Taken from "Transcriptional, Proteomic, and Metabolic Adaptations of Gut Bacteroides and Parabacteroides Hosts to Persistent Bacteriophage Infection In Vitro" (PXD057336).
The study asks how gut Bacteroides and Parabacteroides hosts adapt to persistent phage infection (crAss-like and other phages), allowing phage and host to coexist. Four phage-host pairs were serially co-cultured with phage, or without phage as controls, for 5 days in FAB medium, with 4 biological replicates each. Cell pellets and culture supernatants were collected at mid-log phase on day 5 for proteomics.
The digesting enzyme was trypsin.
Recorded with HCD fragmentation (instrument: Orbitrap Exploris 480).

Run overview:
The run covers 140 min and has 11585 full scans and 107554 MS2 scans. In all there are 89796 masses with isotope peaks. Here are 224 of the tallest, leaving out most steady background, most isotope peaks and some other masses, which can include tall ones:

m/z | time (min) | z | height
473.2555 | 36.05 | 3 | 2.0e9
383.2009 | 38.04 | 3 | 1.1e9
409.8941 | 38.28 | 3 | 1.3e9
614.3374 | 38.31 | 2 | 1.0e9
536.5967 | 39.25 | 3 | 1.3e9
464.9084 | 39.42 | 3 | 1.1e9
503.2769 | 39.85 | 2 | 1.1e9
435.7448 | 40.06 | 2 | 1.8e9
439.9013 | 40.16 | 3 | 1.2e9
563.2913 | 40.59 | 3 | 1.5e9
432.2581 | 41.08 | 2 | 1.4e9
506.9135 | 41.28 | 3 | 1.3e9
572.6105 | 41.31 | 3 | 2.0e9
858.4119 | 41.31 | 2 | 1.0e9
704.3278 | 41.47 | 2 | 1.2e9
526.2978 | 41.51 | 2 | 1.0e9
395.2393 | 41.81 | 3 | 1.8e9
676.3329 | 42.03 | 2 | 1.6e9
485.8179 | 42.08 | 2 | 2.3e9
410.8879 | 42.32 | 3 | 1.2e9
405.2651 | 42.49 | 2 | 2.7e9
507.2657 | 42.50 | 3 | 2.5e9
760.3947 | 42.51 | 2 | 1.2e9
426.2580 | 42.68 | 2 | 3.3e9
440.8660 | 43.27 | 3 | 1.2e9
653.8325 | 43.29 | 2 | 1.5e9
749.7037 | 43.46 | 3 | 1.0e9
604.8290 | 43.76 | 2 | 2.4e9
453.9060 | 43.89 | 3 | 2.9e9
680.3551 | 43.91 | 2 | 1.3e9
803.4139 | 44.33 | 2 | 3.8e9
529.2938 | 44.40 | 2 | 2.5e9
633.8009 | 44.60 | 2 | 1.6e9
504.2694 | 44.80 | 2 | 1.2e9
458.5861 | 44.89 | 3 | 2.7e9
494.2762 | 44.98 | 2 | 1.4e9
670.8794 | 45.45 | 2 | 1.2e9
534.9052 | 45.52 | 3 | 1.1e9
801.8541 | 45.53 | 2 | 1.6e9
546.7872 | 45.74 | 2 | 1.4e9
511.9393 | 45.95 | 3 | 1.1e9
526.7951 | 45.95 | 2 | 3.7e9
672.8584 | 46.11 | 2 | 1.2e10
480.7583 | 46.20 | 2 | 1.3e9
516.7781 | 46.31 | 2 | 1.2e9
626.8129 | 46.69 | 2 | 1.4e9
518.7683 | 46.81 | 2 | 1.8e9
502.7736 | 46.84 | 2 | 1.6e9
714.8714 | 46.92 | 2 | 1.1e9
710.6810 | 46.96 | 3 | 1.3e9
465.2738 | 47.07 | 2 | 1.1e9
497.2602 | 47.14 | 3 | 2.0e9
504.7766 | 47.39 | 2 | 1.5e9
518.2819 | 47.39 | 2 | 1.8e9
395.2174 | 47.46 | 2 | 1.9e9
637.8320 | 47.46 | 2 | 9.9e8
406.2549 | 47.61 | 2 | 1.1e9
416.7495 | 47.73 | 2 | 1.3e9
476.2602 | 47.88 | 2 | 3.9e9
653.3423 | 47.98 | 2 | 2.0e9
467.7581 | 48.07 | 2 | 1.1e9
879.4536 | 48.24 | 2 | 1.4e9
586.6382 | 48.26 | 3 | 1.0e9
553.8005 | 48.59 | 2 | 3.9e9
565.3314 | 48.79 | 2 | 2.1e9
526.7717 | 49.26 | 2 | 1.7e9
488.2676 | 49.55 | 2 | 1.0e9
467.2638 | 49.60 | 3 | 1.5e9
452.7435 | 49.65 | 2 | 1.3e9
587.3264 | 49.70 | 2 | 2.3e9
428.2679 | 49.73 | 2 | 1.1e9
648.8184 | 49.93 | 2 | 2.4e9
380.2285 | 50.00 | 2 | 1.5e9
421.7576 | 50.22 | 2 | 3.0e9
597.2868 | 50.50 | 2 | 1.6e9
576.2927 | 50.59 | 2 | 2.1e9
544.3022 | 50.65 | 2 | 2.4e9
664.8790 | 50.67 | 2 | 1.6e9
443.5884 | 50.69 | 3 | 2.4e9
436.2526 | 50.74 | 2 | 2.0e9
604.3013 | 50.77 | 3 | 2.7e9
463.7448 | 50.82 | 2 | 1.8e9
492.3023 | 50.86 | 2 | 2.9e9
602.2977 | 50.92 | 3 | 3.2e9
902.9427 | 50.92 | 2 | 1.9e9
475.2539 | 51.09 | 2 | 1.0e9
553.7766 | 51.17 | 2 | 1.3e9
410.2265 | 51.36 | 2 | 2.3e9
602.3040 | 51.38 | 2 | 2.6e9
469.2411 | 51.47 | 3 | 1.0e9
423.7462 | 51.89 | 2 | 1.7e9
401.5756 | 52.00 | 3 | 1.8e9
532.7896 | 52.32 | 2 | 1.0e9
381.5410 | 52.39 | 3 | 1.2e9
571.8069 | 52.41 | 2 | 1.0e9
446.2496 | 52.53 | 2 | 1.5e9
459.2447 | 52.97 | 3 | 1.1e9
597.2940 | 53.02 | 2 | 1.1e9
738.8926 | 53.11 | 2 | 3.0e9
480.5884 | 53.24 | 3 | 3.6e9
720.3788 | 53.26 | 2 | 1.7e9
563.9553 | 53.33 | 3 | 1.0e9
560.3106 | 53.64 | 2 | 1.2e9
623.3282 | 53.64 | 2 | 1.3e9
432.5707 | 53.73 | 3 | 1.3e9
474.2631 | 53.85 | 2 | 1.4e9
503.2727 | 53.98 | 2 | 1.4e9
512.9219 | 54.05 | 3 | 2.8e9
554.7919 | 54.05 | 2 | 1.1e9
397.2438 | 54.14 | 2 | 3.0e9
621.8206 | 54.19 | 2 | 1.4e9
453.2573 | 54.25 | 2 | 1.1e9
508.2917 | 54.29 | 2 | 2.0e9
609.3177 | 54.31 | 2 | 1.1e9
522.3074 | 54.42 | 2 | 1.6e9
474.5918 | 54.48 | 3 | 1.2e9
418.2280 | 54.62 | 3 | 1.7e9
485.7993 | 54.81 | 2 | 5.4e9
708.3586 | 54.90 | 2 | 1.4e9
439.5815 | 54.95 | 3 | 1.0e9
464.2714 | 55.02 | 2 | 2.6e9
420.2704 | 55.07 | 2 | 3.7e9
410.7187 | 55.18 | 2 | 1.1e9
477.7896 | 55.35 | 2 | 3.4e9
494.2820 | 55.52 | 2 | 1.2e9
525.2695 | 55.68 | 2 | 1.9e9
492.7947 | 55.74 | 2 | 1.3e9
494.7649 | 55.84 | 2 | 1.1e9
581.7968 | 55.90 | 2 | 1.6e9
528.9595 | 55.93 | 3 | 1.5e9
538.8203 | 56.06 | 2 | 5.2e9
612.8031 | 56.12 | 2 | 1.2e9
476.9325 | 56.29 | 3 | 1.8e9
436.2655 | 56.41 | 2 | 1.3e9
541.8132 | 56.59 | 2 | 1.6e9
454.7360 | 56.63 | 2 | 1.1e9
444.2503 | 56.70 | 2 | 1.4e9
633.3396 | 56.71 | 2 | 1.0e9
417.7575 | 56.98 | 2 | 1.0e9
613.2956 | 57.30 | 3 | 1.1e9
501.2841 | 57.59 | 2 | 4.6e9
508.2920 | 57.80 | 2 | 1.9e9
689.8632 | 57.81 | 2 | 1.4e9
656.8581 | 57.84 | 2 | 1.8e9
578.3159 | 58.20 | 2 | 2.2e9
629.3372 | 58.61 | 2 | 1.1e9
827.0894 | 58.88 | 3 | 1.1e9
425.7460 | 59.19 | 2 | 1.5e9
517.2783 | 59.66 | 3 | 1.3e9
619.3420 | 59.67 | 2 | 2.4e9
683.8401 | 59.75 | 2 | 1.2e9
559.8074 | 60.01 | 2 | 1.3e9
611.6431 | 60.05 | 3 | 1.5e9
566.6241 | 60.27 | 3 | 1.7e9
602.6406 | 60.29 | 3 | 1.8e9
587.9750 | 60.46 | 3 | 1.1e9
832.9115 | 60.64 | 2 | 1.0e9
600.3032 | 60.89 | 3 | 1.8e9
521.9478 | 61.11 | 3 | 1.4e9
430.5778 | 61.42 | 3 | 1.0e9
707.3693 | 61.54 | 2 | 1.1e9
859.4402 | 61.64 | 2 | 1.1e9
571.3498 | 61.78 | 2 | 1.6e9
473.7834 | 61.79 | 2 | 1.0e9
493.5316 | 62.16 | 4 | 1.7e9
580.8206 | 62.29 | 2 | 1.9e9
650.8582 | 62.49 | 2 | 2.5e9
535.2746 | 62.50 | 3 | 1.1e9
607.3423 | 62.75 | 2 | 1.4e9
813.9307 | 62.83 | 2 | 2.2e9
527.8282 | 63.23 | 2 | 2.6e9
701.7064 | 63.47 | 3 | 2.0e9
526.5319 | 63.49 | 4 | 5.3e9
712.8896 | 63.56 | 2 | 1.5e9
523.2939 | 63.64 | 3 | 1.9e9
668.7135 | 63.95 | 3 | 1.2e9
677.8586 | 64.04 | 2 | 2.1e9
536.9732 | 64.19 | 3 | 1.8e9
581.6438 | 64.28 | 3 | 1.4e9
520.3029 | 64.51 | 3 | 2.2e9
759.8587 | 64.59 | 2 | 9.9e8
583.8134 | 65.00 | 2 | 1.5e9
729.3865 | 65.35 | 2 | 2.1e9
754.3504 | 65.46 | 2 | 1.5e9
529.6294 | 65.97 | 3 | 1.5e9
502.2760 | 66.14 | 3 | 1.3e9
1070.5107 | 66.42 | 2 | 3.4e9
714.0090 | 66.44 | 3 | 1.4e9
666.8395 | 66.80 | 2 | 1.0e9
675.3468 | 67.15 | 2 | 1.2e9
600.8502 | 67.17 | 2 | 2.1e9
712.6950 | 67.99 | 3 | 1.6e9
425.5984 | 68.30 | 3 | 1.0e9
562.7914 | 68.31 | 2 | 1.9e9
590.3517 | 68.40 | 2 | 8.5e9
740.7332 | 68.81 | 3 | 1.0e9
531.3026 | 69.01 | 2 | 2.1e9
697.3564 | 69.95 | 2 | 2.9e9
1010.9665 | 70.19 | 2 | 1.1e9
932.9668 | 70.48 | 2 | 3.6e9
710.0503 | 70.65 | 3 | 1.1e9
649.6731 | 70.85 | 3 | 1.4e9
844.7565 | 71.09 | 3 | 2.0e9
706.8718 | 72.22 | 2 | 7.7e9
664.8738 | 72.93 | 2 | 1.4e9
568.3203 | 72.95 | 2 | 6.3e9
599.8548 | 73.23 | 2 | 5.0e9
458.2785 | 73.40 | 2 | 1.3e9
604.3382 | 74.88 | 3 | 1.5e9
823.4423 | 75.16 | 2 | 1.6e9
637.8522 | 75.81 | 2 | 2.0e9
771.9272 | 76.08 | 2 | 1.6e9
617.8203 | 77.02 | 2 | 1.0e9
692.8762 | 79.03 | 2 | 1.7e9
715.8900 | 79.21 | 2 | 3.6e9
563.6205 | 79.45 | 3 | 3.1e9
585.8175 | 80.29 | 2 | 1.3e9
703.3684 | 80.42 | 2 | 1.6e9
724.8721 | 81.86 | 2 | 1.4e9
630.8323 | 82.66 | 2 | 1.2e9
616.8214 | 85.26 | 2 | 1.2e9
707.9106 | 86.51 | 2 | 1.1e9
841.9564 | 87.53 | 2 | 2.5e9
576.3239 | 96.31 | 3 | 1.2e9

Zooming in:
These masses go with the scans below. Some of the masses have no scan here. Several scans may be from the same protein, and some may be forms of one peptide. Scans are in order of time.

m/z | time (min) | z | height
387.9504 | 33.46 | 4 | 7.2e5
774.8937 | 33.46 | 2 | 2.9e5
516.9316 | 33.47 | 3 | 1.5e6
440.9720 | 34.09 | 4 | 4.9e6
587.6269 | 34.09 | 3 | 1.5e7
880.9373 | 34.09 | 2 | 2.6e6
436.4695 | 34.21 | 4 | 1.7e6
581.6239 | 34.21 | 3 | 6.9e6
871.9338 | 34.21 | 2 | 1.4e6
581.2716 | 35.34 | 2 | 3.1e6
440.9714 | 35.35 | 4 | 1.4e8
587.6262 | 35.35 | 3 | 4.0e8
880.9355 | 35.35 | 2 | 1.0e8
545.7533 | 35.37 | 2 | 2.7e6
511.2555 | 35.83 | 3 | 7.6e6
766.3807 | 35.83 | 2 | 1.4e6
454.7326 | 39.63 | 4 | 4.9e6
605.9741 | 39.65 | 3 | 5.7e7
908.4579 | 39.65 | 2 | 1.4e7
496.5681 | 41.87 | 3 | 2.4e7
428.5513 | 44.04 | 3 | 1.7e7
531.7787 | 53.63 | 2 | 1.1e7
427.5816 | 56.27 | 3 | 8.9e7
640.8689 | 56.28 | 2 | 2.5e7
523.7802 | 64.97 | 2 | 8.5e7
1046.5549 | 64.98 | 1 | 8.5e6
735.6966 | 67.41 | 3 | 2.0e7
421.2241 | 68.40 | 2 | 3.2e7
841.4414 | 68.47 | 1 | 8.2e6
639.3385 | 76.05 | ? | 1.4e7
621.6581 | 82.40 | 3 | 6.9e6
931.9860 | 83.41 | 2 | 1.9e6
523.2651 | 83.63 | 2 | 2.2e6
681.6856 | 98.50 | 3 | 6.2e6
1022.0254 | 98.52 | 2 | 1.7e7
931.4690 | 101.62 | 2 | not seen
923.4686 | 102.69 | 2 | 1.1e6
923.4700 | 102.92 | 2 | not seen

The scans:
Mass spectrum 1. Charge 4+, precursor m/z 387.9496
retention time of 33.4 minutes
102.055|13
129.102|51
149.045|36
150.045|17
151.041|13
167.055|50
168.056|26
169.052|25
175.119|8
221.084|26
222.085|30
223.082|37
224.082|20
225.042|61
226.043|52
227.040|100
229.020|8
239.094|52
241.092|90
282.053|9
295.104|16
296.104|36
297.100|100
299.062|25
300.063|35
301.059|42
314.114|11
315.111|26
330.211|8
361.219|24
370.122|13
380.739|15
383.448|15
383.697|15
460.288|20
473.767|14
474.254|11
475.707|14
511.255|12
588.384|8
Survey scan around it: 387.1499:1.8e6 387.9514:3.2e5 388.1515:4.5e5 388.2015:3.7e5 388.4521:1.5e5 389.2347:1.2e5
Interpreted peaks:
- 175.12: y1 +R
- 361.22: y3 +SV
- 460.29: y4 +V
- 588.38: y5 +K
- 330.21: y6++ +A
- 380.74: y7++ +T
- 473.77: y9++ +GE
- 383.45: precursor-H2O++++
- 383.70: precursor-NH3++++
- 102.06: imm(E)
First choice: QC(+57.02)KGEGETAKVSVR, probability 0.90
Source protein: Ribosome-recycling factor (frr, A0A6N2VAX6, Bacteroides intestinalis)

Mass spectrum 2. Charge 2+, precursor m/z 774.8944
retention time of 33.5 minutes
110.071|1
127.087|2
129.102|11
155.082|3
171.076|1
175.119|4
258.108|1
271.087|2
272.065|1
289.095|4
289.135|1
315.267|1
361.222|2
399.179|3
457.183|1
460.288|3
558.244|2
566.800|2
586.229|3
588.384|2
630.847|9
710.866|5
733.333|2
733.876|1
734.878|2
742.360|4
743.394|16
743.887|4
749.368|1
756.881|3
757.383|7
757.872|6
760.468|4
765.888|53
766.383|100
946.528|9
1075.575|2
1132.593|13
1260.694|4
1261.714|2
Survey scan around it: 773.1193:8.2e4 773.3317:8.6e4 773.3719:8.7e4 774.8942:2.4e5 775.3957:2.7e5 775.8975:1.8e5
Same neutral mass as scan 1, at another charge and at about the same time. Recurring here: that scan's y1, y3, y4 and y5.
Interpreted peaks:
- 175.12: y1 +R
- 361.22: y3 +SV
- 460.29: y4 +V
- 588.38: y5 +K
- 760.47: y7 +TA
- 946.53: y9 +GE
- 1075.58: y10 +E
- 1132.59: y11 +G
- 566.80: y11++
- 1260.69: y12 +K
- 630.85: y12++
- 710.87: y13++ +C(+57.02)
- 289.10: b2 +QC(+57.02)
- 271.09: b2-H2O
- 399.18: b3-H2O
- 457.18: b4-NH3
- 586.23: b5-NH3
- 765.89: precursor-H2O++
- 766.38: precursor-NH3++
- 289.14: int. C(+57.02)K
First choice: QC(+57.02)KGEGETAKVSVR, probability 0.99
Source protein: Ribosome-recycling factor (frr, A0A6N2VAX6, Bacteroides intestinalis)

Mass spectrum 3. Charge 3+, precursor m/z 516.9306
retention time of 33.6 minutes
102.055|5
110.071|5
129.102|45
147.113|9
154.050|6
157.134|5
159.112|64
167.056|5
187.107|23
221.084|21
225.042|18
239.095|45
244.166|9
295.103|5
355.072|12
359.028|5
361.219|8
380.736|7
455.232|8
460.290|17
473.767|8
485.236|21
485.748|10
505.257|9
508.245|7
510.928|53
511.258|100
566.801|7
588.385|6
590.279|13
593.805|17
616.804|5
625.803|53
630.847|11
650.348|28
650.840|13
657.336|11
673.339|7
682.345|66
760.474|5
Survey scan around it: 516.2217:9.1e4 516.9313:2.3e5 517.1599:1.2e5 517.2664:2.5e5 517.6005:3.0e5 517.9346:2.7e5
Same neutral mass as scan 1, in a different charge state and at about the same time. Shared peaks include scan 1's y3, y4, y5, y7++ and y9++.
Interpreted peaks:
- 361.22: y3 +SVR
- 460.29: y4 +V
- 588.39: y5 +K
- 760.47: y7 +TA
- 380.74: y7++
- 473.77: y9++ +GE
- 566.80: y11++ +GE
- 630.85: y12++ +K
- 510.93: precursor-H2O+++
- 511.26: precursor-NH3+++
- 102.06: imm(E)
First choice: QC(+57.02)KGEGETAKVSVR, probability 0.99
Source protein: Ribosome-recycling factor (frr, A0A6N2VAX6, Bacteroides intestinalis)

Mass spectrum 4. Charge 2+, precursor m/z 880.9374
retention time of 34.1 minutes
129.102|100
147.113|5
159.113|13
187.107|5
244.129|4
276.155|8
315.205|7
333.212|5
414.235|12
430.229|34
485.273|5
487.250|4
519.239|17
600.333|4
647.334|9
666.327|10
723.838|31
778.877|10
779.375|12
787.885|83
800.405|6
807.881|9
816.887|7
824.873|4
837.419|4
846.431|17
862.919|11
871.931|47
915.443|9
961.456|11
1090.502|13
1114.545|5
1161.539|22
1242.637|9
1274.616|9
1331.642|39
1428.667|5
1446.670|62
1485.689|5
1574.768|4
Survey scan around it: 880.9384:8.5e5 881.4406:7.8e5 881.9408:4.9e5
Interpreted peaks:
- 147.11: y1 +K
- 276.16: y2 +E
- 519.24: y5 +GGE
- 647.33: y6 +K
- 846.43: y8 +AQ
- 961.46: y9 +D
- 1090.50: y10 +E
- 1161.54: y11 +A
- 1274.62: y12 +L
- 1331.64: y13 +G
- 666.33: y13++
- 1446.67: y14 +D
- 723.84: y14++
- 1574.77: y15 +K
- 787.89: y15++
- 837.42: y16++ +V
- 187.11: b2 +SV
- 315.21: b3 +K
- 430.23: b4 +D
- 487.25: b5 +G
- 600.33: b6 +L
- 800.41: b8 +AE
- 915.44: b9 +D
- 1114.55: b11 +AQ
- 1242.64: b12 +K
- 807.88: b16++
- 129.10: y1-H2O
- 1428.67: y14-H2O
- 778.88: y15-H2O++
- 779.38: y15-NH3++
- 159.11: a2
- 871.93: precursor-H2O++
- 244.13: int. KD
- 414.24: int. KDGL
First choice: SVKDGLAEDAQKGGEEK, probability 0.99
Source protein: Ribosome-recycling factor (frr, A0A6N2VAX6, Bacteroides intestinalis)

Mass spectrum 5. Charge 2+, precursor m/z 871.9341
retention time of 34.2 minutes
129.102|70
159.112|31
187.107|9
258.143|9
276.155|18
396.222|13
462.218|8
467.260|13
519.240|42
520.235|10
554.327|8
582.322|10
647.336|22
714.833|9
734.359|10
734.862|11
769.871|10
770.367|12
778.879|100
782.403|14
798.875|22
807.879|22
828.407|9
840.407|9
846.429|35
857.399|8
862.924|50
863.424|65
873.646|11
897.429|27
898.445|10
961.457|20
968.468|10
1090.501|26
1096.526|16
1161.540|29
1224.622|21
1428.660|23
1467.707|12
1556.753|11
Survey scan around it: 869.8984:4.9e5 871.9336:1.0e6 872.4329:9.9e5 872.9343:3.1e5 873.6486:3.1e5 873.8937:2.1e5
Compared with scan 4, the neutral mass is about 18.01 Da lighter. Shared peaks include scan 4's b2, y2, y5, y6, y8, y9, y10 and y11. Moved by the same mass: that scan's b6 to 582.32, b8 to 782.40, b9 to 897.43, b11 to 1096.53, b12 to 1224.62.
Interpreted peaks:
- 276.16: y2 +EK
- 462.22: y4 +GE
- 519.24: y5 +G
- 647.34: y6 +K
- 846.43: y8 +AQ
- 961.46: y9 +D
- 1090.50: y10 +E
- 1161.54: y11 +A
- 1428.66: y14 +D(-18.01)GL
- 714.83: y14++
- 1556.75: y15 +K
- 778.88: y15++
- 828.41: y16++ +V
- 187.11: b2 +SV
- 582.32: b6
- 782.40: b8 +AE
- 897.43: b9 +D
- 968.47: b10 +A
- 1096.53: b11 +Q
- 1224.62: b12 +K
- 1467.71: b15 +GGE
- 734.36: b15++
- 798.88: b16++ +E
- 129.10: y1-H2O
- 258.14: y2-H2O
- 769.87: y15-H2O++
- 770.37: y15-NH3++
- 159.11: a2
- 554.33: a6
- 862.92: precursor-H2O++
- 863.42: precursor-NH3++
- 396.22: int. KD(-18.01)GL
- 734.86: b15++ M+1
First choice: SVKD(-18.01)GLAEDAQKGGEEK, probability 0.85
Source protein: Ribosome-recycling factor (frr, A0A6N2VAX6, Bacteroides intestinalis)

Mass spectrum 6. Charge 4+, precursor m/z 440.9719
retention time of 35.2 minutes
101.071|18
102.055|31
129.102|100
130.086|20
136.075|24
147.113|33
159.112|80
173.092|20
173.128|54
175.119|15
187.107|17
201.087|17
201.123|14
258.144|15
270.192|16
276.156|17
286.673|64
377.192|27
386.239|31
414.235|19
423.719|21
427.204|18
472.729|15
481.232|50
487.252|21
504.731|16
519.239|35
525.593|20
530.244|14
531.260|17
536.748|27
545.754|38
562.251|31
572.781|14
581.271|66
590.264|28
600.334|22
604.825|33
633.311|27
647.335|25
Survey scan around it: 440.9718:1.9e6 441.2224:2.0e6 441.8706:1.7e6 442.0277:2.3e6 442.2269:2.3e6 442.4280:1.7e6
The same neutral mass as scan 4, at another charge. The peaks in common include that scan's b2, b5, b6, y1, y2, y5 and y6.
Interpreted peaks:
- 147.11: y1 +K
- 276.16: y2 +E
- 519.24: y5 +GGE
- 647.34: y6 +K
- 423.72: y8++ +AQ
- 481.23: y9++ +D
- 545.75: y10++ +E
- 581.27: y11++ +A
- 525.59: y15+++
- 187.11: b2 +SV
- 487.25: b5 +KDG
- 600.33: b6 +L
- 129.10: y1-H2O
- 130.09: y1-NH3
- 258.14: y2-H2O
- 536.75: y10-H2O++
- 159.11: a2
- 173.09: int. AE-CO
- 201.09: int. AE
- 414.24: int. KDGL
- 101.07: imm(Q)
- 102.06: imm(E)
First choice: SVKDGLAEDAQKGGEEK, probability 0.99
Source protein: Ribosome-recycling factor (frr, A0A6N2VAX6, Bacteroides intestinalis)

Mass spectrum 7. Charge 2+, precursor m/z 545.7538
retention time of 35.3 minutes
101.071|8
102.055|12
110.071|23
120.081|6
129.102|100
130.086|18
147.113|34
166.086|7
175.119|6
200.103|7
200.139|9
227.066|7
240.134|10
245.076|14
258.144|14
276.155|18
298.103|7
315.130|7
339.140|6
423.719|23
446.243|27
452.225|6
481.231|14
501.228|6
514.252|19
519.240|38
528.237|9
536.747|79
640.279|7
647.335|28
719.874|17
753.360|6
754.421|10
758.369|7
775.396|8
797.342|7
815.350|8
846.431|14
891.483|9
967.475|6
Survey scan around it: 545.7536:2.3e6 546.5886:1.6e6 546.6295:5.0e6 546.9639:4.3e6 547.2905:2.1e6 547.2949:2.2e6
Compared with scan 6, the neutral mass is about 670.37 Da lighter. The two peak together, so the shorter may have broken off the longer in the ion source. The peaks in common include scan 6's y1, y2, y5, y6, y8++ and y9++.
Interpreted peaks:
- 147.11: y1 +K
- 276.16: y2 +E
- 519.24: y5 +GGE
- 647.34: y6 +K
- 775.40: y7 +Q
- 846.43: y8 +A
- 423.72: y8++
- 481.23: y9++ +D
- 245.08: b2 +ED
- 815.35: b8
- 129.10: y1-H2O
- 130.09: y1-NH3
- 258.14: y2-H2O
- 501.23: y5-H2O
- 758.37: y7-NH3
- 227.07: b2-H2O
- 298.10: b3-H2O
- 797.34: b8-H2O
- 102.06: a1
- 536.75: precursor-H2O++
- 200.10: int. AQ
- 315.13: int. DAQ
- 101.07: imm(Q)
First choice: EDAQKGGEEK, probability 0.99
Source protein: Ribosome-recycling factor (frr, A0A6N2VAX6, Bacteroides intestinalis)

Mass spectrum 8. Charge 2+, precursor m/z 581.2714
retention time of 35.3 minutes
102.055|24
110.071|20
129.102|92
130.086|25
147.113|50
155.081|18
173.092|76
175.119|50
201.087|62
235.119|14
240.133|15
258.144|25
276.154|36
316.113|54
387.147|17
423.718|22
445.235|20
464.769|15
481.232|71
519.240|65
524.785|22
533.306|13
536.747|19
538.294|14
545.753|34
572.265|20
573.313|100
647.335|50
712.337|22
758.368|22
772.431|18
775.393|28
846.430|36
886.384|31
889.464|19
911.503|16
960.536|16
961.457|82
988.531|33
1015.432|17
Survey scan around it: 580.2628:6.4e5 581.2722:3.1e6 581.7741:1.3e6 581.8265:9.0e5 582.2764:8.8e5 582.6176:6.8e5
Against scan 7, this peptide measures about 71.04 Da heavier. The two peak together, so the shorter may have broken off the longer in the ion source. Shared peaks include that scan's y1, y2, y5, y6, y7, y8, y8++ and y9++. Shifted by that mass: scan 7's b2 to 316.11 (b3 here), b8 to 886.38 (b9 here).
Interpreted peaks:
- 147.11: y1 +K
- 276.15: y2 +E
- 519.24: y5 +GGE
- 647.34: y6 +K
- 775.39: y7 +Q
- 846.43: y8 +A
- 423.72: y8++
- 961.46: y9 +D
- 481.23: y9++
- 545.75: y10++ +E
- 201.09: b2 +AE
- 316.11: b3 +D
- 387.15: b4 +A
- 886.38: b9
- 1015.43: b10 +E
- 129.10: y1-H2O
- 130.09: y1-NH3
- 258.14: y2-H2O
- 758.37: y7-NH3
- 536.75: y10-H2O++
- 173.09: a2
- 572.27: precursor-H2O++
- 102.06: imm(E)
First choice: AEDAQKGGEEK, probability 0.99
Source protein: Ribosome-recycling factor (frr, A0A6N2VAX6, Bacteroides intestinalis)

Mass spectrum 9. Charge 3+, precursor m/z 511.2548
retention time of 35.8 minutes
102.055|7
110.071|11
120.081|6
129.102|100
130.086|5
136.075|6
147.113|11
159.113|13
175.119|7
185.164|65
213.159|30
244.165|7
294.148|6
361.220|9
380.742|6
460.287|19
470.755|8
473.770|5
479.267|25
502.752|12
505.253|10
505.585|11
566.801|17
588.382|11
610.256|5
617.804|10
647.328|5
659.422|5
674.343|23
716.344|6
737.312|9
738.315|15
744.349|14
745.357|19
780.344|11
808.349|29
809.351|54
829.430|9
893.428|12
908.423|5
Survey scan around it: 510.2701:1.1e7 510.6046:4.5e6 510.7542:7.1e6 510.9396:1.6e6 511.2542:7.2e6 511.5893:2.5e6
Against scan 1, this peptide measures about 17.03 Da lighter. The peaks in common include that scan's y1, y3, y4, y5, y7++ and y9++.
Interpreted peaks:
- 175.12: y1 +R
- 361.22: y3 +SV
- 460.29: y4 +V
- 588.38: y5 +K
- 659.42: y6 +A
- 380.74: y7++ +T
- 473.77: y9++ +GE
- 566.80: y11++ +GE
- 505.25: precursor-H2O+++
- 505.59: precursor-NH3+++
- 102.06: imm(E)
First choice: (-17.03)-QC(+57.02)KGEGETAKVSVR, probability 0.99
Source protein: Ribosome-recycling factor (frr, A0A6N2VAX6, Bacteroides intestinalis)

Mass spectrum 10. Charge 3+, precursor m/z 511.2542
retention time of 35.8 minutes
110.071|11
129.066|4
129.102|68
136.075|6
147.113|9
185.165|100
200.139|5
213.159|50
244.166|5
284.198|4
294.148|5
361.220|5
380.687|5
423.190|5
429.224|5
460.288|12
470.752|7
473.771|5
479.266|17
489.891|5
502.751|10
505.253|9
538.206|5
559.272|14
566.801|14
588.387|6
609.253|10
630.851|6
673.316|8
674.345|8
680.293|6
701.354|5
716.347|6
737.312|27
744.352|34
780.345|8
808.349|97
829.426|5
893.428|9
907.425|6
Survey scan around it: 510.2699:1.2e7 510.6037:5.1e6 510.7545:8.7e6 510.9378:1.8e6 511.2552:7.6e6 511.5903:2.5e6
The same precursor as scan 9 and at about the same time. Recurring here: scan 9's y3, y4, y5, y9++ and y11++.
Interpreted peaks:
- 361.22: y3 +SVR
- 460.29: y4 +V
- 588.39: y5 +K
- 473.77: y9++
- 566.80: y11++ +GE
- 630.85: y12++ +K
- 505.25: precursor-H2O+++
First choice: (-17.03)-QC(+57.02)KGEGETAKVSVR, probability 0.90
Source protein: Ribosome-recycling factor (frr, A0A6N2VAX6, Bacteroides intestinalis)
Further peaks fit a co-eluting peptide: LVAGAADM(+15.99)EK [z=2] - y1 147.11, b2 213.16, b3 284.20, y3 423.19, y5 609.25, y6 680.29, y7 737.31, y8 808.35, y9 907.43

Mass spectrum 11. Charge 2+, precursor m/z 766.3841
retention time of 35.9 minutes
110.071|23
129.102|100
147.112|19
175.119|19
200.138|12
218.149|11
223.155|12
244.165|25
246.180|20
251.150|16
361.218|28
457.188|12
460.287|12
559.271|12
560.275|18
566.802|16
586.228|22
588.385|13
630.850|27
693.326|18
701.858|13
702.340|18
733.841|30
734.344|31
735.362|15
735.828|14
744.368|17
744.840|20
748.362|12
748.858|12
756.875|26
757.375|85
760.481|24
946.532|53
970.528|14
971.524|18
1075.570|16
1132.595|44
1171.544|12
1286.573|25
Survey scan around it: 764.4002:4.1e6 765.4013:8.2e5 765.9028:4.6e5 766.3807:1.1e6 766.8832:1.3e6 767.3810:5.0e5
Same neutral mass as scan 9, at another charge and at about the same time. The peaks in common include that scan's y1, y3, y4, y5 and y11++.
Interpreted peaks:
- 175.12: y1 +R
- 361.22: y3 +SV
- 460.29: y4 +V
- 588.39: y5 +K
- 946.53: y9
- 1075.57: y10 +E
- 1132.60: y11 +G
- 566.80: y11++
- 630.85: y12++ +K
- 457.19: b4
- 586.23: b5 +E
- 1171.54: b11
- 701.86: y13-H2O++
- 757.38: precursor-H2O++
- 200.14: int. AK
First choice: (-17.03)-QC(+57.02)KGEGETAKVSVR, probability 0.90
Source protein: Ribosome-recycling factor (frr, A0A6N2VAX6, Bacteroides intestinalis)

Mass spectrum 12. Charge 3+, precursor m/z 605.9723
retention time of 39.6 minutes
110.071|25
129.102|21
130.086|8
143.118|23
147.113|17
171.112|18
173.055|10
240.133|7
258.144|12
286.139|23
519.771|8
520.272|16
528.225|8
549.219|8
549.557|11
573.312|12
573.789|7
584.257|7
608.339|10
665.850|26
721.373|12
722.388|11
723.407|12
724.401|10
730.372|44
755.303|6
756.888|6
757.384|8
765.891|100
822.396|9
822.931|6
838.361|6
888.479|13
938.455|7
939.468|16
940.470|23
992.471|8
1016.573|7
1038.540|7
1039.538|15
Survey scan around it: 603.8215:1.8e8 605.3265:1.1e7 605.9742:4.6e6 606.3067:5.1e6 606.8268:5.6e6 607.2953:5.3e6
Interpreted peaks:
- 147.11: y1 +K
- 888.48: y8
- 1016.57: y9 +K
- 608.34: y11++ +AQ
- 665.85: y12++ +D
- 730.37: y13++ +E
- 765.89: y14++ +A
- 173.06: b2 +DG
- 286.14: b3 +L
- 129.10: y1-H2O
- 130.09: y1-NH3
- 721.37: y13-H2O++
- 756.89: y14-H2O++
- 757.38: y14-NH3++
- 258.14: a3
- 143.12: int. GL-CO
- 171.11: int. GL
First choice: DGLAEDAQKGGEEKLQK, probability 0.99
Source protein: Ribosome-recycling factor (frr, A0A6N2VAX6, Bacteroides intestinalis)

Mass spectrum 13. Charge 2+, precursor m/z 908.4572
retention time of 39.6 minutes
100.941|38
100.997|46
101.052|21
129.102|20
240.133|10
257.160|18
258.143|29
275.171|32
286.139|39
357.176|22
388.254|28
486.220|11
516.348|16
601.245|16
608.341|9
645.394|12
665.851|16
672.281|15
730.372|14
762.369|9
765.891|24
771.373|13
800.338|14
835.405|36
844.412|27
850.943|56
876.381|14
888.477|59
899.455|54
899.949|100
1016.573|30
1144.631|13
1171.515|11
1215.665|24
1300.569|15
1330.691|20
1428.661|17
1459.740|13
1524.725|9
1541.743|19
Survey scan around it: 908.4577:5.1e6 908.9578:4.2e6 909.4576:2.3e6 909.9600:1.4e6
The same neutral mass as scan 12, in a different charge state and at about the same time. The peaks in common include scan 12's b3, y8, y9, y11++, y12++, y13++ and y14++.
Interpreted peaks:
- 275.17: y2 +QK
- 388.25: y3 +L
- 516.35: y4 +K
- 645.39: y5 +E
- 888.48: y8 +GGE
- 1016.57: y9 +K
- 1144.63: y10 +Q
- 1215.67: y11 +A
- 608.34: y11++
- 1330.69: y12 +D
- 665.85: y12++
- 1459.74: y13 +E
- 730.37: y13++
- 765.89: y14++ +A
- 850.94: y16++ +GL
- 286.14: b3 +DGL
- 357.18: b4 +A
- 486.22: b5 +E
- 601.25: b6 +D
- 672.28: b7 +A
- 800.34: b8 +Q
- 1171.52: b12
- 1300.57: b13 +E
- 1428.66: b14 +K
- 1541.74: b15 +L
- 771.37: b15++
- 835.41: b16++ +Q
- 129.10: y1-H2O
- 257.16: y2-H2O
- 1524.73: b15-NH3
- 762.37: b15-H2O++
- 258.14: a3
- 899.46: precursor-H2O++
- 899.95: precursor-NH3++
First choice: DGLAEDAQKGGEEKLQK, probability 0.99
Source protein: Ribosome-recycling factor (frr, A0A6N2VAX6, Bacteroides intestinalis)

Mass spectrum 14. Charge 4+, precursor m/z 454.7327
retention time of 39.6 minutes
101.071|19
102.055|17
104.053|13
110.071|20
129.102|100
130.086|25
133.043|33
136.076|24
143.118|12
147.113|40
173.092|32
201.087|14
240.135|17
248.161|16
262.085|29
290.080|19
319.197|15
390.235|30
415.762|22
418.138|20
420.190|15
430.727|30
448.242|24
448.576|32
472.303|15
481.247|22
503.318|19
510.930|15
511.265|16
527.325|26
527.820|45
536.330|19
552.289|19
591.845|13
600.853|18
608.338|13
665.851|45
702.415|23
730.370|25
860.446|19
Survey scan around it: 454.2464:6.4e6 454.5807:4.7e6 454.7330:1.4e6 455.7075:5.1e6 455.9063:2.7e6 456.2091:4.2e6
Same neutral mass as scan 13, at another charge and at about the same time. Recurring here: scan 13's y11++, y12++ and y13++.
Interpreted peaks:
- 147.11: y1 +K
- 608.34: y11++
- 665.85: y12++ +D
- 730.37: y13++ +E
- 510.93: y14+++ +A
- 129.10: y1-H2O
- 130.09: y1-NH3
- 101.07: imm(Q)
- 102.06: imm(E)
- 511.27: y14+++ M+1
First choice: DGLAEDAQKGGEEKLQK, probability 0.90
Source protein: Ribosome-recycling factor (frr, A0A6N2VAX6, Bacteroides intestinalis)
Further peaks fit a co-eluting peptide: C(+57.02)EQIKAQIAATK [z=3] - y2 248.16, b2 290.08, y3 319.20, y4 390.24, b3 418.14, y5 503.32, y7 702.42

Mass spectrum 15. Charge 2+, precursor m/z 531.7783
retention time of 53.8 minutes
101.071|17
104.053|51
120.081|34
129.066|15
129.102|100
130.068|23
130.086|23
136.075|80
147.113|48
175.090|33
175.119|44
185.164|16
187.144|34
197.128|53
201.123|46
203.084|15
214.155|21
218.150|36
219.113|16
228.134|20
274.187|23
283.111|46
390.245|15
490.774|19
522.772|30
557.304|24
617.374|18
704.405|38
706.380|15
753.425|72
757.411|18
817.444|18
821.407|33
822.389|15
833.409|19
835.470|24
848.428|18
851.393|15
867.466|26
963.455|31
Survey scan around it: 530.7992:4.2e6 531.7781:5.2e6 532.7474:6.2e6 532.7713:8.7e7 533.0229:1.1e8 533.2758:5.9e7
Interpreted peaks:
- 147.11: y1 +K
- 218.15: y2 +A
- 706.38: y6
- 821.41: y7 +D
- 129.10: y1-H2O
- 130.09: y1-NH3
- 201.12: y2-NH3
- 757.41: y7-CH4SO
- 101.07: a1
- 214.16: a2
- 522.77: precursor-H2O++
- 104.05: imm(M)
First choice: QIDDM(+15.99)LIAK, probability 0.99
Source protein: Ribosome-recycling factor (frr, A0A6N2VAX6, Bacteroides intestinalis)
Further peaks fit a co-eluting peptide: MATIDKLTNDGTYSNLSKR [z=4] - y1 175.12, b2 203.08, y3 390.25, y5 617.37, y6 704.41, y7 867.47

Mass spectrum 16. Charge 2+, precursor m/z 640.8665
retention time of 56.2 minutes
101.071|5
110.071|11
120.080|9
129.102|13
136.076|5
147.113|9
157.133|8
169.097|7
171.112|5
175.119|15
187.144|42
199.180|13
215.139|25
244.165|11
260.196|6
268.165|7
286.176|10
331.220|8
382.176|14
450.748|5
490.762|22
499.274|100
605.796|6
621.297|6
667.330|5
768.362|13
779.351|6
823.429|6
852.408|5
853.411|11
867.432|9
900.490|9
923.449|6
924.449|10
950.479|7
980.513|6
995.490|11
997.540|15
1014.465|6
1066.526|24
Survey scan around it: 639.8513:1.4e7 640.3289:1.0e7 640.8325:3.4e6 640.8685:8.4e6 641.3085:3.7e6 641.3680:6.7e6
Interpreted peaks:
- 175.12: y1 +R
- 331.22: y2 +R
- 900.49: y7
- 450.75: y7++
- 997.54: y8 +P
- 499.27: y8++
- 171.11: b2 +IG
- 980.51: y8-NH3
- 490.76: y8-NH3++
- 268.17: int. GIP
- 667.33: int. PPLTEE
First choice: IGIPPLTEERR, probability 0.95
Source protein: Ribosome-recycling factor (frr, A0A6N2VAX6, Bacteroides intestinalis)

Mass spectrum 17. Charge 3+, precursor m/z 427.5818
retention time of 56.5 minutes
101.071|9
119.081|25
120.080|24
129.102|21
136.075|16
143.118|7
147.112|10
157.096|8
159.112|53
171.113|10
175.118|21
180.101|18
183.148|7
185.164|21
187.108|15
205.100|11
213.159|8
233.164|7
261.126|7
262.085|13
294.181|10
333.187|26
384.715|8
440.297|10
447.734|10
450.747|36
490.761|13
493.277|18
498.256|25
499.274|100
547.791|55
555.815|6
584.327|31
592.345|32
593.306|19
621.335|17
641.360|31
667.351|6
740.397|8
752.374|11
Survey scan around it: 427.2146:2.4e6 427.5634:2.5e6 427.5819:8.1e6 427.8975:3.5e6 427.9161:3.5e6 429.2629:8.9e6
The same neutral mass as scan 16, in a different charge state and at about the same time. The peaks in common include scan 16's b2, y1, y7++ and y8++.
Interpreted peaks:
- 175.12: y1 +R
- 450.75: y7++
- 499.27: y8++ +P
- 333.19: y8+++
- 555.82: y9++ +I
- 584.33: y10++ +G
- 171.11: b2 +IG
- 490.76: y8-NH3++
- 143.12: a2
First choice: IGIPPLTEERR, probability 0.95
Source protein: Ribosome-recycling factor (frr, A0A6N2VAX6, Bacteroides intestinalis)

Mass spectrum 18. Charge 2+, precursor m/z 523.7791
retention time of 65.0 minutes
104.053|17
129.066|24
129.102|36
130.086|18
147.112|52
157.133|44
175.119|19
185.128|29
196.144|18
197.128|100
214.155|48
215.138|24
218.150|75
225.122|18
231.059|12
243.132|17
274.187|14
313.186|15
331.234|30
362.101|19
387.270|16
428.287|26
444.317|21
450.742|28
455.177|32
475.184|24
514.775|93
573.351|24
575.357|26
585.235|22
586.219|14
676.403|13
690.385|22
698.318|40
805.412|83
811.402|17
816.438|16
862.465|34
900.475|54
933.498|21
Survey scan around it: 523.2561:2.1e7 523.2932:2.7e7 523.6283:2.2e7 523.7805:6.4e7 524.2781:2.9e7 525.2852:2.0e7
Compared with scan 15, the neutral mass is about 16.00 Da lighter. The peaks in common include scan 15's y1 and y2. Shifted by that mass: scan 15's y6 to 690.39, y7 to 805.41.
Interpreted peaks:
- 147.11: y1 +K
- 218.15: y2 +A
- 331.23: y3 +I
- 444.32: y4 +L
- 575.36: y5 +M
- 690.39: y6 +D
- 805.41: y7 +D
- 129.10: y1-H2O
- 130.09: y1-NH3
- 450.74: y8-H2O++
- 225.12: b2-NH3
- 455.18: b4-NH3
- 585.24: b5-H2O
- 586.22: b5-NH3
- 698.32: b6-H2O
- 811.40: b7-H2O
- 214.16: a2
- 514.78: precursor-H2O++
- 157.13: int. IA-CO
- 185.13: int. IA
- 231.06: int. DD
- 362.10: int. DDM
- 475.18: int. IDDM
- 104.05: imm(M)
First choice: QIDDMLIAK, probability 0.99
Source protein: Ribosome-recycling factor (frr, A0A6N2VAX6, Bacteroides intestinalis)

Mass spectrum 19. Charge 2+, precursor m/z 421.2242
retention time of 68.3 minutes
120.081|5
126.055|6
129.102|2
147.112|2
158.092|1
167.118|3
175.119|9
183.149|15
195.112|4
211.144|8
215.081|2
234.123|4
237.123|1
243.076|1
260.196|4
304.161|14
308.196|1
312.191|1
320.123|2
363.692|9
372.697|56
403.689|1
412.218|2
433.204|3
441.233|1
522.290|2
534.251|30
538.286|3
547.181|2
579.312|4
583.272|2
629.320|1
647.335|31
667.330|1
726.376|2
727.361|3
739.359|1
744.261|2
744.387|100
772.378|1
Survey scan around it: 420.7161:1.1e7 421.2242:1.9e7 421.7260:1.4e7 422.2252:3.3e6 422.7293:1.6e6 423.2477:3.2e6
Interpreted peaks:
- 175.12: y1 +R
- 304.16: y2 +E
- 433.20: y3 +E
- 534.25: y4 +T
- 647.34: y5 +L
- 744.39: y6 +P
- 372.70: y6++
- 195.11: b2 +PP
- 308.20: b3 +L
- 538.29: b5 +TE
- 667.33: b6 +E
- 158.09: y1-NH3
- 629.32: y5-H2O
- 726.38: y6-H2O
- 727.36: y6-NH3
- 363.69: y6-H2O++
- 167.12: a2
- 412.22: precursor-H2O++
- 183.15: int. PL-CO
- 211.14: int. PL
- 312.19: int. PLT
- 441.23: int. PLTE
First choice: PPLTEER, probability 0.99
Source protein: Ribosome-recycling factor (frr, A0A6N2VAX6, Bacteroides intestinalis)

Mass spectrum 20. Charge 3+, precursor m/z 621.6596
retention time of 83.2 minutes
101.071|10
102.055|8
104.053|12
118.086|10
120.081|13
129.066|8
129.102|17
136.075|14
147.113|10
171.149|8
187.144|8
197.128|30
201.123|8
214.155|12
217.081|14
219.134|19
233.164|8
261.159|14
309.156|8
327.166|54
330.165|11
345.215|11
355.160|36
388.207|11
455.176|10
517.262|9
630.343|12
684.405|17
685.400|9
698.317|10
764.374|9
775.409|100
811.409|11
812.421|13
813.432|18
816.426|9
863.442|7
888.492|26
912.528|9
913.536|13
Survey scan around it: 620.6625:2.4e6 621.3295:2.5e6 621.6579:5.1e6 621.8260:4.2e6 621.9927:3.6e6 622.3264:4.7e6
Interpreted peaks:
- 147.11: y1 +K
- 345.22: y3 +PT
- 517.26: y5 +GD
- 630.34: y6 +L
- 764.37: b6
- 863.44: b7 +V
- 129.10: y1-H2O
- 101.07: imm(Q)
- 102.06: imm(E)
- 120.08: imm(F)
- 136.08: imm(Y)
First choice: YFRPAEVEQLLGDPTK, probability 0.90
Source protein: GDP-mannose 4,6-dehydratase (gmd_1, A0A6N2RN04, Bacteroides intestinalis)

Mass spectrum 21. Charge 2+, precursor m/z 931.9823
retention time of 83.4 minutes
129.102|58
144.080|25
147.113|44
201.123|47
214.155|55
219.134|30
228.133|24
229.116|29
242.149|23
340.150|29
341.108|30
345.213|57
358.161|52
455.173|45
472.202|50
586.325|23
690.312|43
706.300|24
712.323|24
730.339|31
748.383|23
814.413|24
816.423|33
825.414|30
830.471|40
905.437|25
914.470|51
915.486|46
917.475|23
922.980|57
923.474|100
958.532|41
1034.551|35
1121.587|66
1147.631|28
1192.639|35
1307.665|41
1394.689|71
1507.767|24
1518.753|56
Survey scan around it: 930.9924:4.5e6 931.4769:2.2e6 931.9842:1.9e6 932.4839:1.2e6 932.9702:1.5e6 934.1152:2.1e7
Interpreted peaks:
- 219.13: y2 +TV
- 1034.55: y9
- 1147.63: y10 +I
- 242.15: b2 +QI
- 472.20: b4 +DD
- 201.12: y2-H2O
- 340.15: b3-NH3
- 455.17: b4-NH3
- 214.16: a2
- 922.98: precursor-H2O++
- 923.47: precursor-NH3++
First choice: QIDDMLIAKDKEIMTV, probability 0.90
Source protein: Ribosome-recycling factor (frr, A0A6N2VAX6, Bacteroides intestinalis)

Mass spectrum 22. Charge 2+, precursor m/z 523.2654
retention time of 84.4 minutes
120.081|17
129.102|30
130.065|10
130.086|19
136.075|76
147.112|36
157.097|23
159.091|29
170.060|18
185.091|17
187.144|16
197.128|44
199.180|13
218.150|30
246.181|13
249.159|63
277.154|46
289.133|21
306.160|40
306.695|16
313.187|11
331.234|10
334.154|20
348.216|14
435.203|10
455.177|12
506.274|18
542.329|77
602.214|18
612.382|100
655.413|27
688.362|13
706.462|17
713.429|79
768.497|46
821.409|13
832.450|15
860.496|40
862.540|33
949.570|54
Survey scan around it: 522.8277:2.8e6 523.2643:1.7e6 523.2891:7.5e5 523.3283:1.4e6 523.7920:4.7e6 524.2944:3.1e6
Compared with scan 15, the neutral mass is about 17.03 Da lighter. The peaks in common include that scan's y1, y2 and y7.
Interpreted peaks:
- 147.11: y1 +K
- 218.15: y2 +A
- 331.23: y3 +I
- 821.41: y7
- 455.18: b4
- 602.21: b5 +M(+15.99)
- 129.10: y1-H2O
- 130.09: y1-NH3
- 688.36: y6-H2O
- 197.13: a2
First choice: (-17.03)-QIDDM(+15.99)LIAK, probability 0.99
Source protein: Ribosome-recycling factor (frr, A0A6N2VAX6, Bacteroides intestinalis)

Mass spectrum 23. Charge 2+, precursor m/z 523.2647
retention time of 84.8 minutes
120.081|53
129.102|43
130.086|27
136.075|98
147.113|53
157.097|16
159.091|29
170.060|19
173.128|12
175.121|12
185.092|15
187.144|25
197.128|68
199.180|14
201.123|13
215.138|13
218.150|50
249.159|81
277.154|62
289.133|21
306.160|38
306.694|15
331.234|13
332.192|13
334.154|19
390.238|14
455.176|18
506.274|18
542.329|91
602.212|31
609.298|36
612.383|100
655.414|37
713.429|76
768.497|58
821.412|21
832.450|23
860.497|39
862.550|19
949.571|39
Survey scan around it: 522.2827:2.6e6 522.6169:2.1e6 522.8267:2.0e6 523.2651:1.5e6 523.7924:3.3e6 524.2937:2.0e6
Same precursor as scan 22 and at about the same time. The peaks in common include that scan's b4, b5, y1, y2, y3 and y7.
Interpreted peaks:
- 147.11: y1 +K
- 218.15: y2 +A
- 331.23: y3 +I
- 821.41: y7
- 455.18: b4
- 602.21: b5 +M(+15.99)
- 129.10: y1-H2O
- 130.09: y1-NH3
- 201.12: y2-NH3
- 197.13: a2
First choice: (-17.03)-QIDDM(+15.99)LIAK, probability 0.99
Source protein: Ribosome-recycling factor (frr, A0A6N2VAX6, Bacteroides intestinalis)
Further peaks fit a co-eluting peptide: YLIIPLAGGK [z=2] - b2 277.15, y4 332.19, b3 390.24, y6 542.33, y7 655.41, y8 768.50

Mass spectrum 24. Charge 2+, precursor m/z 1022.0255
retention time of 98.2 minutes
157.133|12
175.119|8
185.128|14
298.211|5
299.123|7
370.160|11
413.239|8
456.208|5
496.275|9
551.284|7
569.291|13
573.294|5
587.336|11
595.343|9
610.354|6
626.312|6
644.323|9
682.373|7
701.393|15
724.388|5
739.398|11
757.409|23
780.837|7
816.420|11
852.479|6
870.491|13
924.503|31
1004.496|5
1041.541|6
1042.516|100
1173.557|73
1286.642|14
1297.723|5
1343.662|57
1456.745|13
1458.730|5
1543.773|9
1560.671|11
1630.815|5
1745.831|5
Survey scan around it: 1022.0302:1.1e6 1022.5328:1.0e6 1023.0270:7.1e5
Interpreted peaks:
- 175.12: y1 +R
- 701.39: y6
- 816.42: y7 +N(+0.98)
- 1042.52: y9 +PE
- 1173.56: y10 +M
- 1286.64: y11 +I
- 1343.66: y12 +G
- 1456.75: y13 +L
- 1543.77: y14 +S
- 1630.82: y15 +S
- 1745.83: y16 +D
- 185.13: b2 +AI
- 298.21: b3 +I
- 413.24: b4 +D
- 757.41: b8
- 870.49: b9 +I
- 569.29: b6-H2O
- 682.37: b7-H2O
- 739.40: b8-H2O
- 852.48: b9-H2O
- 157.13: a2
First choice: AIIDSSLGIMPEN(+0.98)NGEIIR, probability 0.95
Source protein: Ribosome-recycling factor (frr, A0A6N2VAX6, Bacteroides intestinalis)

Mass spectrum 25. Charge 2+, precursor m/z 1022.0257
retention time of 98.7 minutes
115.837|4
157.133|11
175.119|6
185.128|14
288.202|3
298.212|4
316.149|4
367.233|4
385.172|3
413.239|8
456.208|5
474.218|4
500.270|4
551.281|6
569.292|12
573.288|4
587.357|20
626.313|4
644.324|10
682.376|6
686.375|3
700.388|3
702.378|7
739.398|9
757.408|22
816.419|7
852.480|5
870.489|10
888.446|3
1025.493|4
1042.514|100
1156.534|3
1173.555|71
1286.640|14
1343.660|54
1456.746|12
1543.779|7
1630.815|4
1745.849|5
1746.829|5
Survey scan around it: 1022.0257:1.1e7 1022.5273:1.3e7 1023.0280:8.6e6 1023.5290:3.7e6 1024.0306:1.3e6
The same precursor as scan 24 and at about the same time. A modification may sit on another residue here, which would move the fragments between the two sites. Shared peaks include scan 24's y9, y10, y11, y12, y13, y14, y15 and y16.
Interpreted peaks:
- 175.12: y1 +R
- 288.20: y2 +I
- 702.38: y6
- 816.42: y7 +N
- 1042.51: y9 +PE
- 1173.56: y10 +M
- 1286.64: y11 +I
- 1343.66: y12 +G
- 1456.75: y13 +L
- 1543.78: y14 +S
- 1630.82: y15 +S
- 1745.85: y16 +D
- 185.13: b2 +AI
- 298.21: b3 +I
- 413.24: b4 +D
- 500.27: b5 +S
- 700.39: b7 +SL
- 757.41: b8 +G
- 870.49: b9 +I
- 1025.49: y9-NH3
- 1156.53: y10-NH3
- 569.29: b6-H2O
- 682.38: b7-H2O
- 739.40: b8-H2O
- 852.48: b9-H2O
- 157.13: a2
- 316.15: int. IDS
First choice: AIIDSSLGIMPENN(+0.98)GEIIR, probability 0.98
Source protein: Ribosome-recycling factor (frr, A0A6N2VAX6, Bacteroides intestinalis)

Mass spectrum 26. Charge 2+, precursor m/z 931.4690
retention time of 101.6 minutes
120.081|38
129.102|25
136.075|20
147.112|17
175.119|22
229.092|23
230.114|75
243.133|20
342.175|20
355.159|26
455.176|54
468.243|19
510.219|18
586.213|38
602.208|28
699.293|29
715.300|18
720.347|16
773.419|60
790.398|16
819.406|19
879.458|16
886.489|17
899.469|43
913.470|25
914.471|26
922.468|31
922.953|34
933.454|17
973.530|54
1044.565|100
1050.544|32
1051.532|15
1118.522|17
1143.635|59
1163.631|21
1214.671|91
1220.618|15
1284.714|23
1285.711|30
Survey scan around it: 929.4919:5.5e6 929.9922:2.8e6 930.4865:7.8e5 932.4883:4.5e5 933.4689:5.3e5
Interpreted peaks:
- 1050.54: y9
- 1163.63: y10 +I
- 819.41: y14++
- 455.18: b4
- 586.21: b5 +M
- 699.29: b6 +L
- 899.47: precursor-CH4SO++
- 922.47: precursor-H2O++
- 922.95: precursor-NH3++
First choice: (-17.03)-QIDDMLIAKDKEIM(+15.99)TV, probability 0.90
Source protein: Ribosome-recycling factor (frr, A0A6N2VAX6, Bacteroides intestinalis)

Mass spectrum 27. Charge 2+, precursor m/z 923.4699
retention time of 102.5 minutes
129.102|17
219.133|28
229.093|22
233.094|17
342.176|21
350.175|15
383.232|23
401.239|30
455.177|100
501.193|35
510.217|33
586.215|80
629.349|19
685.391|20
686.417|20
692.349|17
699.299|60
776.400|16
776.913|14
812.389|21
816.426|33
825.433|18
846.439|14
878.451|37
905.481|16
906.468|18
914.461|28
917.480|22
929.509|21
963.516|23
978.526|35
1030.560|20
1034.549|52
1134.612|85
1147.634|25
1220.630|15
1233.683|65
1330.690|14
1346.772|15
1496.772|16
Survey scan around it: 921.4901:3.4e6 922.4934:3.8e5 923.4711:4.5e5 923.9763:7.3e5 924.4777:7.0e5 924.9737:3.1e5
Relative to scan 26, this peptide measures about 16.00 Da lighter. Recurring here: scan 26's b4, b5 and b6. Shifted by that mass: that scan's y9 to 1034.55, y10 to 1147.63.
Interpreted peaks:
- 219.13: y2 +TV
- 350.18: y3 +M
- 963.52: y8
- 1034.55: y9 +A
- 1147.63: y10 +I
- 455.18: b4
- 586.22: b5 +M
- 699.30: b6 +L
- 812.39: b7 +I
- 692.35: b12++
- 1496.77: b13 +I
- 914.46: precursor-H2O++
First choice: (-17.03)-QIDDMLIAKDKEIMTV, probability 0.99
Source protein: Ribosome-recycling factor (frr, A0A6N2VAX6, Bacteroides intestinalis)
Further peaks fit a co-eluting peptide: DAENAIVGVYEPLLSTR [z=2] - b5 501.19, y6 686.42, y8 978.53, y10 1134.61, y11 1233.68, y12 1346.77

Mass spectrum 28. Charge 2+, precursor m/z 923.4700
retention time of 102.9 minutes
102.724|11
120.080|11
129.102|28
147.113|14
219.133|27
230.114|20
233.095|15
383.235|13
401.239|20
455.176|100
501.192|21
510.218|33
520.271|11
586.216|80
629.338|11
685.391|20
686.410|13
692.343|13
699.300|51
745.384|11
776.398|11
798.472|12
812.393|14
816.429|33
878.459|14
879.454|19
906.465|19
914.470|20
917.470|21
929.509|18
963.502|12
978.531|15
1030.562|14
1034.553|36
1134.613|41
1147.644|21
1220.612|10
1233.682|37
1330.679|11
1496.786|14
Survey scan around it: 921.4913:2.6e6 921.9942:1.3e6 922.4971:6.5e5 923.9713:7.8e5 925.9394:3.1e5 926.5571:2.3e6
The same precursor as scan 27 and at about the same time. The peaks in common include that scan's b4, b5, b6, b12++, y2, y9 and y10.
Interpreted peaks:
- 219.13: y2 +TV
- 1034.55: y9
- 1147.64: y10 +I
- 455.18: b4
- 586.22: b5 +M
- 699.30: b6 +L
- 692.34: b12++
- 745.38: y13-NH3++
- 914.47: precursor-H2O++
- 233.10: int. MT
First choice: (-17.03)-QIDDMLIAKDKEIMTV, probability 0.99
Source protein: Ribosome-recycling factor (frr, A0A6N2VAX6, Bacteroides intestinalis)

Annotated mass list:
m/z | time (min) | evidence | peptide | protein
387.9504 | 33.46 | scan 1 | QC(+57.02)KGEGETAKVSVR | frr
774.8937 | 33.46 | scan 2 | QC(+57.02)KGEGETAKVSVR | frr
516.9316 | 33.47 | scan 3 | QC(+57.02)KGEGETAKVSVR | frr
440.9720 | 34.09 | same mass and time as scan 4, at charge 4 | SVKDGLAEDAQKGGEEK | frr
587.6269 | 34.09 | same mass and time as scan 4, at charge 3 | SVKDGLAEDAQKGGEEK | frr
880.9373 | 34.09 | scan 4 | SVKDGLAEDAQKGGEEK | frr
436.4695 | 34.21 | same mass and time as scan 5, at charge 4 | SVKD(-18.01)GLAEDAQKGGEEK | frr
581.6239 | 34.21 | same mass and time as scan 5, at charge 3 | SVKD(-18.01)GLAEDAQKGGEEK | frr
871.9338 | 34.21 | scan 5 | SVKD(-18.01)GLAEDAQKGGEEK | frr
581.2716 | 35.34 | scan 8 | AEDAQKGGEEK | frr
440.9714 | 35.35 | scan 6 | SVKDGLAEDAQKGGEEK | frr
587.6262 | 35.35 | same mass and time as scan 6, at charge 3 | SVKDGLAEDAQKGGEEK | frr
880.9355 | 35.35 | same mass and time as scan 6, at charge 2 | SVKDGLAEDAQKGGEEK | frr
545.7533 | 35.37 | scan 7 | EDAQKGGEEK | frr
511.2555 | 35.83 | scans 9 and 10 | (-17.03)-QC(+57.02)KGEGETAKVSVR | frr
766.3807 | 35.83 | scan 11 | (-17.03)-QC(+57.02)KGEGETAKVSVR | frr
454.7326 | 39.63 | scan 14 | DGLAEDAQKGGEEKLQK | frr
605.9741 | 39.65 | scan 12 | DGLAEDAQKGGEEKLQK | frr
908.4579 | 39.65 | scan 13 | DGLAEDAQKGGEEKLQK | frr
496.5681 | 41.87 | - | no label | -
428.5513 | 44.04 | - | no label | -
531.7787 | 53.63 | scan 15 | QIDDM(+15.99)LIAK | frr
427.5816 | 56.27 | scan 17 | IGIPPLTEERR | frr
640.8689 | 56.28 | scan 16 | IGIPPLTEERR | frr
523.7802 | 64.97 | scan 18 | QIDDMLIAK | frr
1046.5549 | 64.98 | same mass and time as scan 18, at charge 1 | QIDDMLIAK | frr
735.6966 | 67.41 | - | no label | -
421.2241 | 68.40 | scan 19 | PPLTEER | frr
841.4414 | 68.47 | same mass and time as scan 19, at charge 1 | PPLTEER | frr
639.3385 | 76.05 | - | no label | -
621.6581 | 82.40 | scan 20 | YFRPAEVEQLLGDPTK | GDP-mannose 4,6-dehydratase (A0A6N2RN04)
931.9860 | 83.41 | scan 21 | QIDDMLIAKDKEIMTV | frr
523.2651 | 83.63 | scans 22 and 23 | (-17.03)-QIDDM(+15.99)LIAK | frr
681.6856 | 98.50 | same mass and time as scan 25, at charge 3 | AIIDSSLGIMPENN(+0.98)GEIIR | frr
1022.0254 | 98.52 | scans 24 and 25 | AIIDSSLGIMPENN(+0.98)GEIIR | frr
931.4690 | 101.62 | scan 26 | (-17.03)-QIDDMLIAKDKEIM(+15.99)TV | frr
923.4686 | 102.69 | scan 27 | (-17.03)-QIDDMLIAKDKEIMTV | frr
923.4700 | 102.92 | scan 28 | (-17.03)-QIDDMLIAKDKEIMTV | frr

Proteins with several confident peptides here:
- Scans 1, 2, 3, 4, 5, 6, 7, 8, 9, 10, 11, 12, 13, 14, 15, 16, 17, 18, 19, 21, 22, 23, 24, 25, 26, 27 and 28: 10 peptides of Ribosome-recycling factor (frr, A0A6N2VAX6, Bacteroides intestinalis). These scans cover residues 83-112, 118-131, 144-163 and 171-186 of its 186 residues.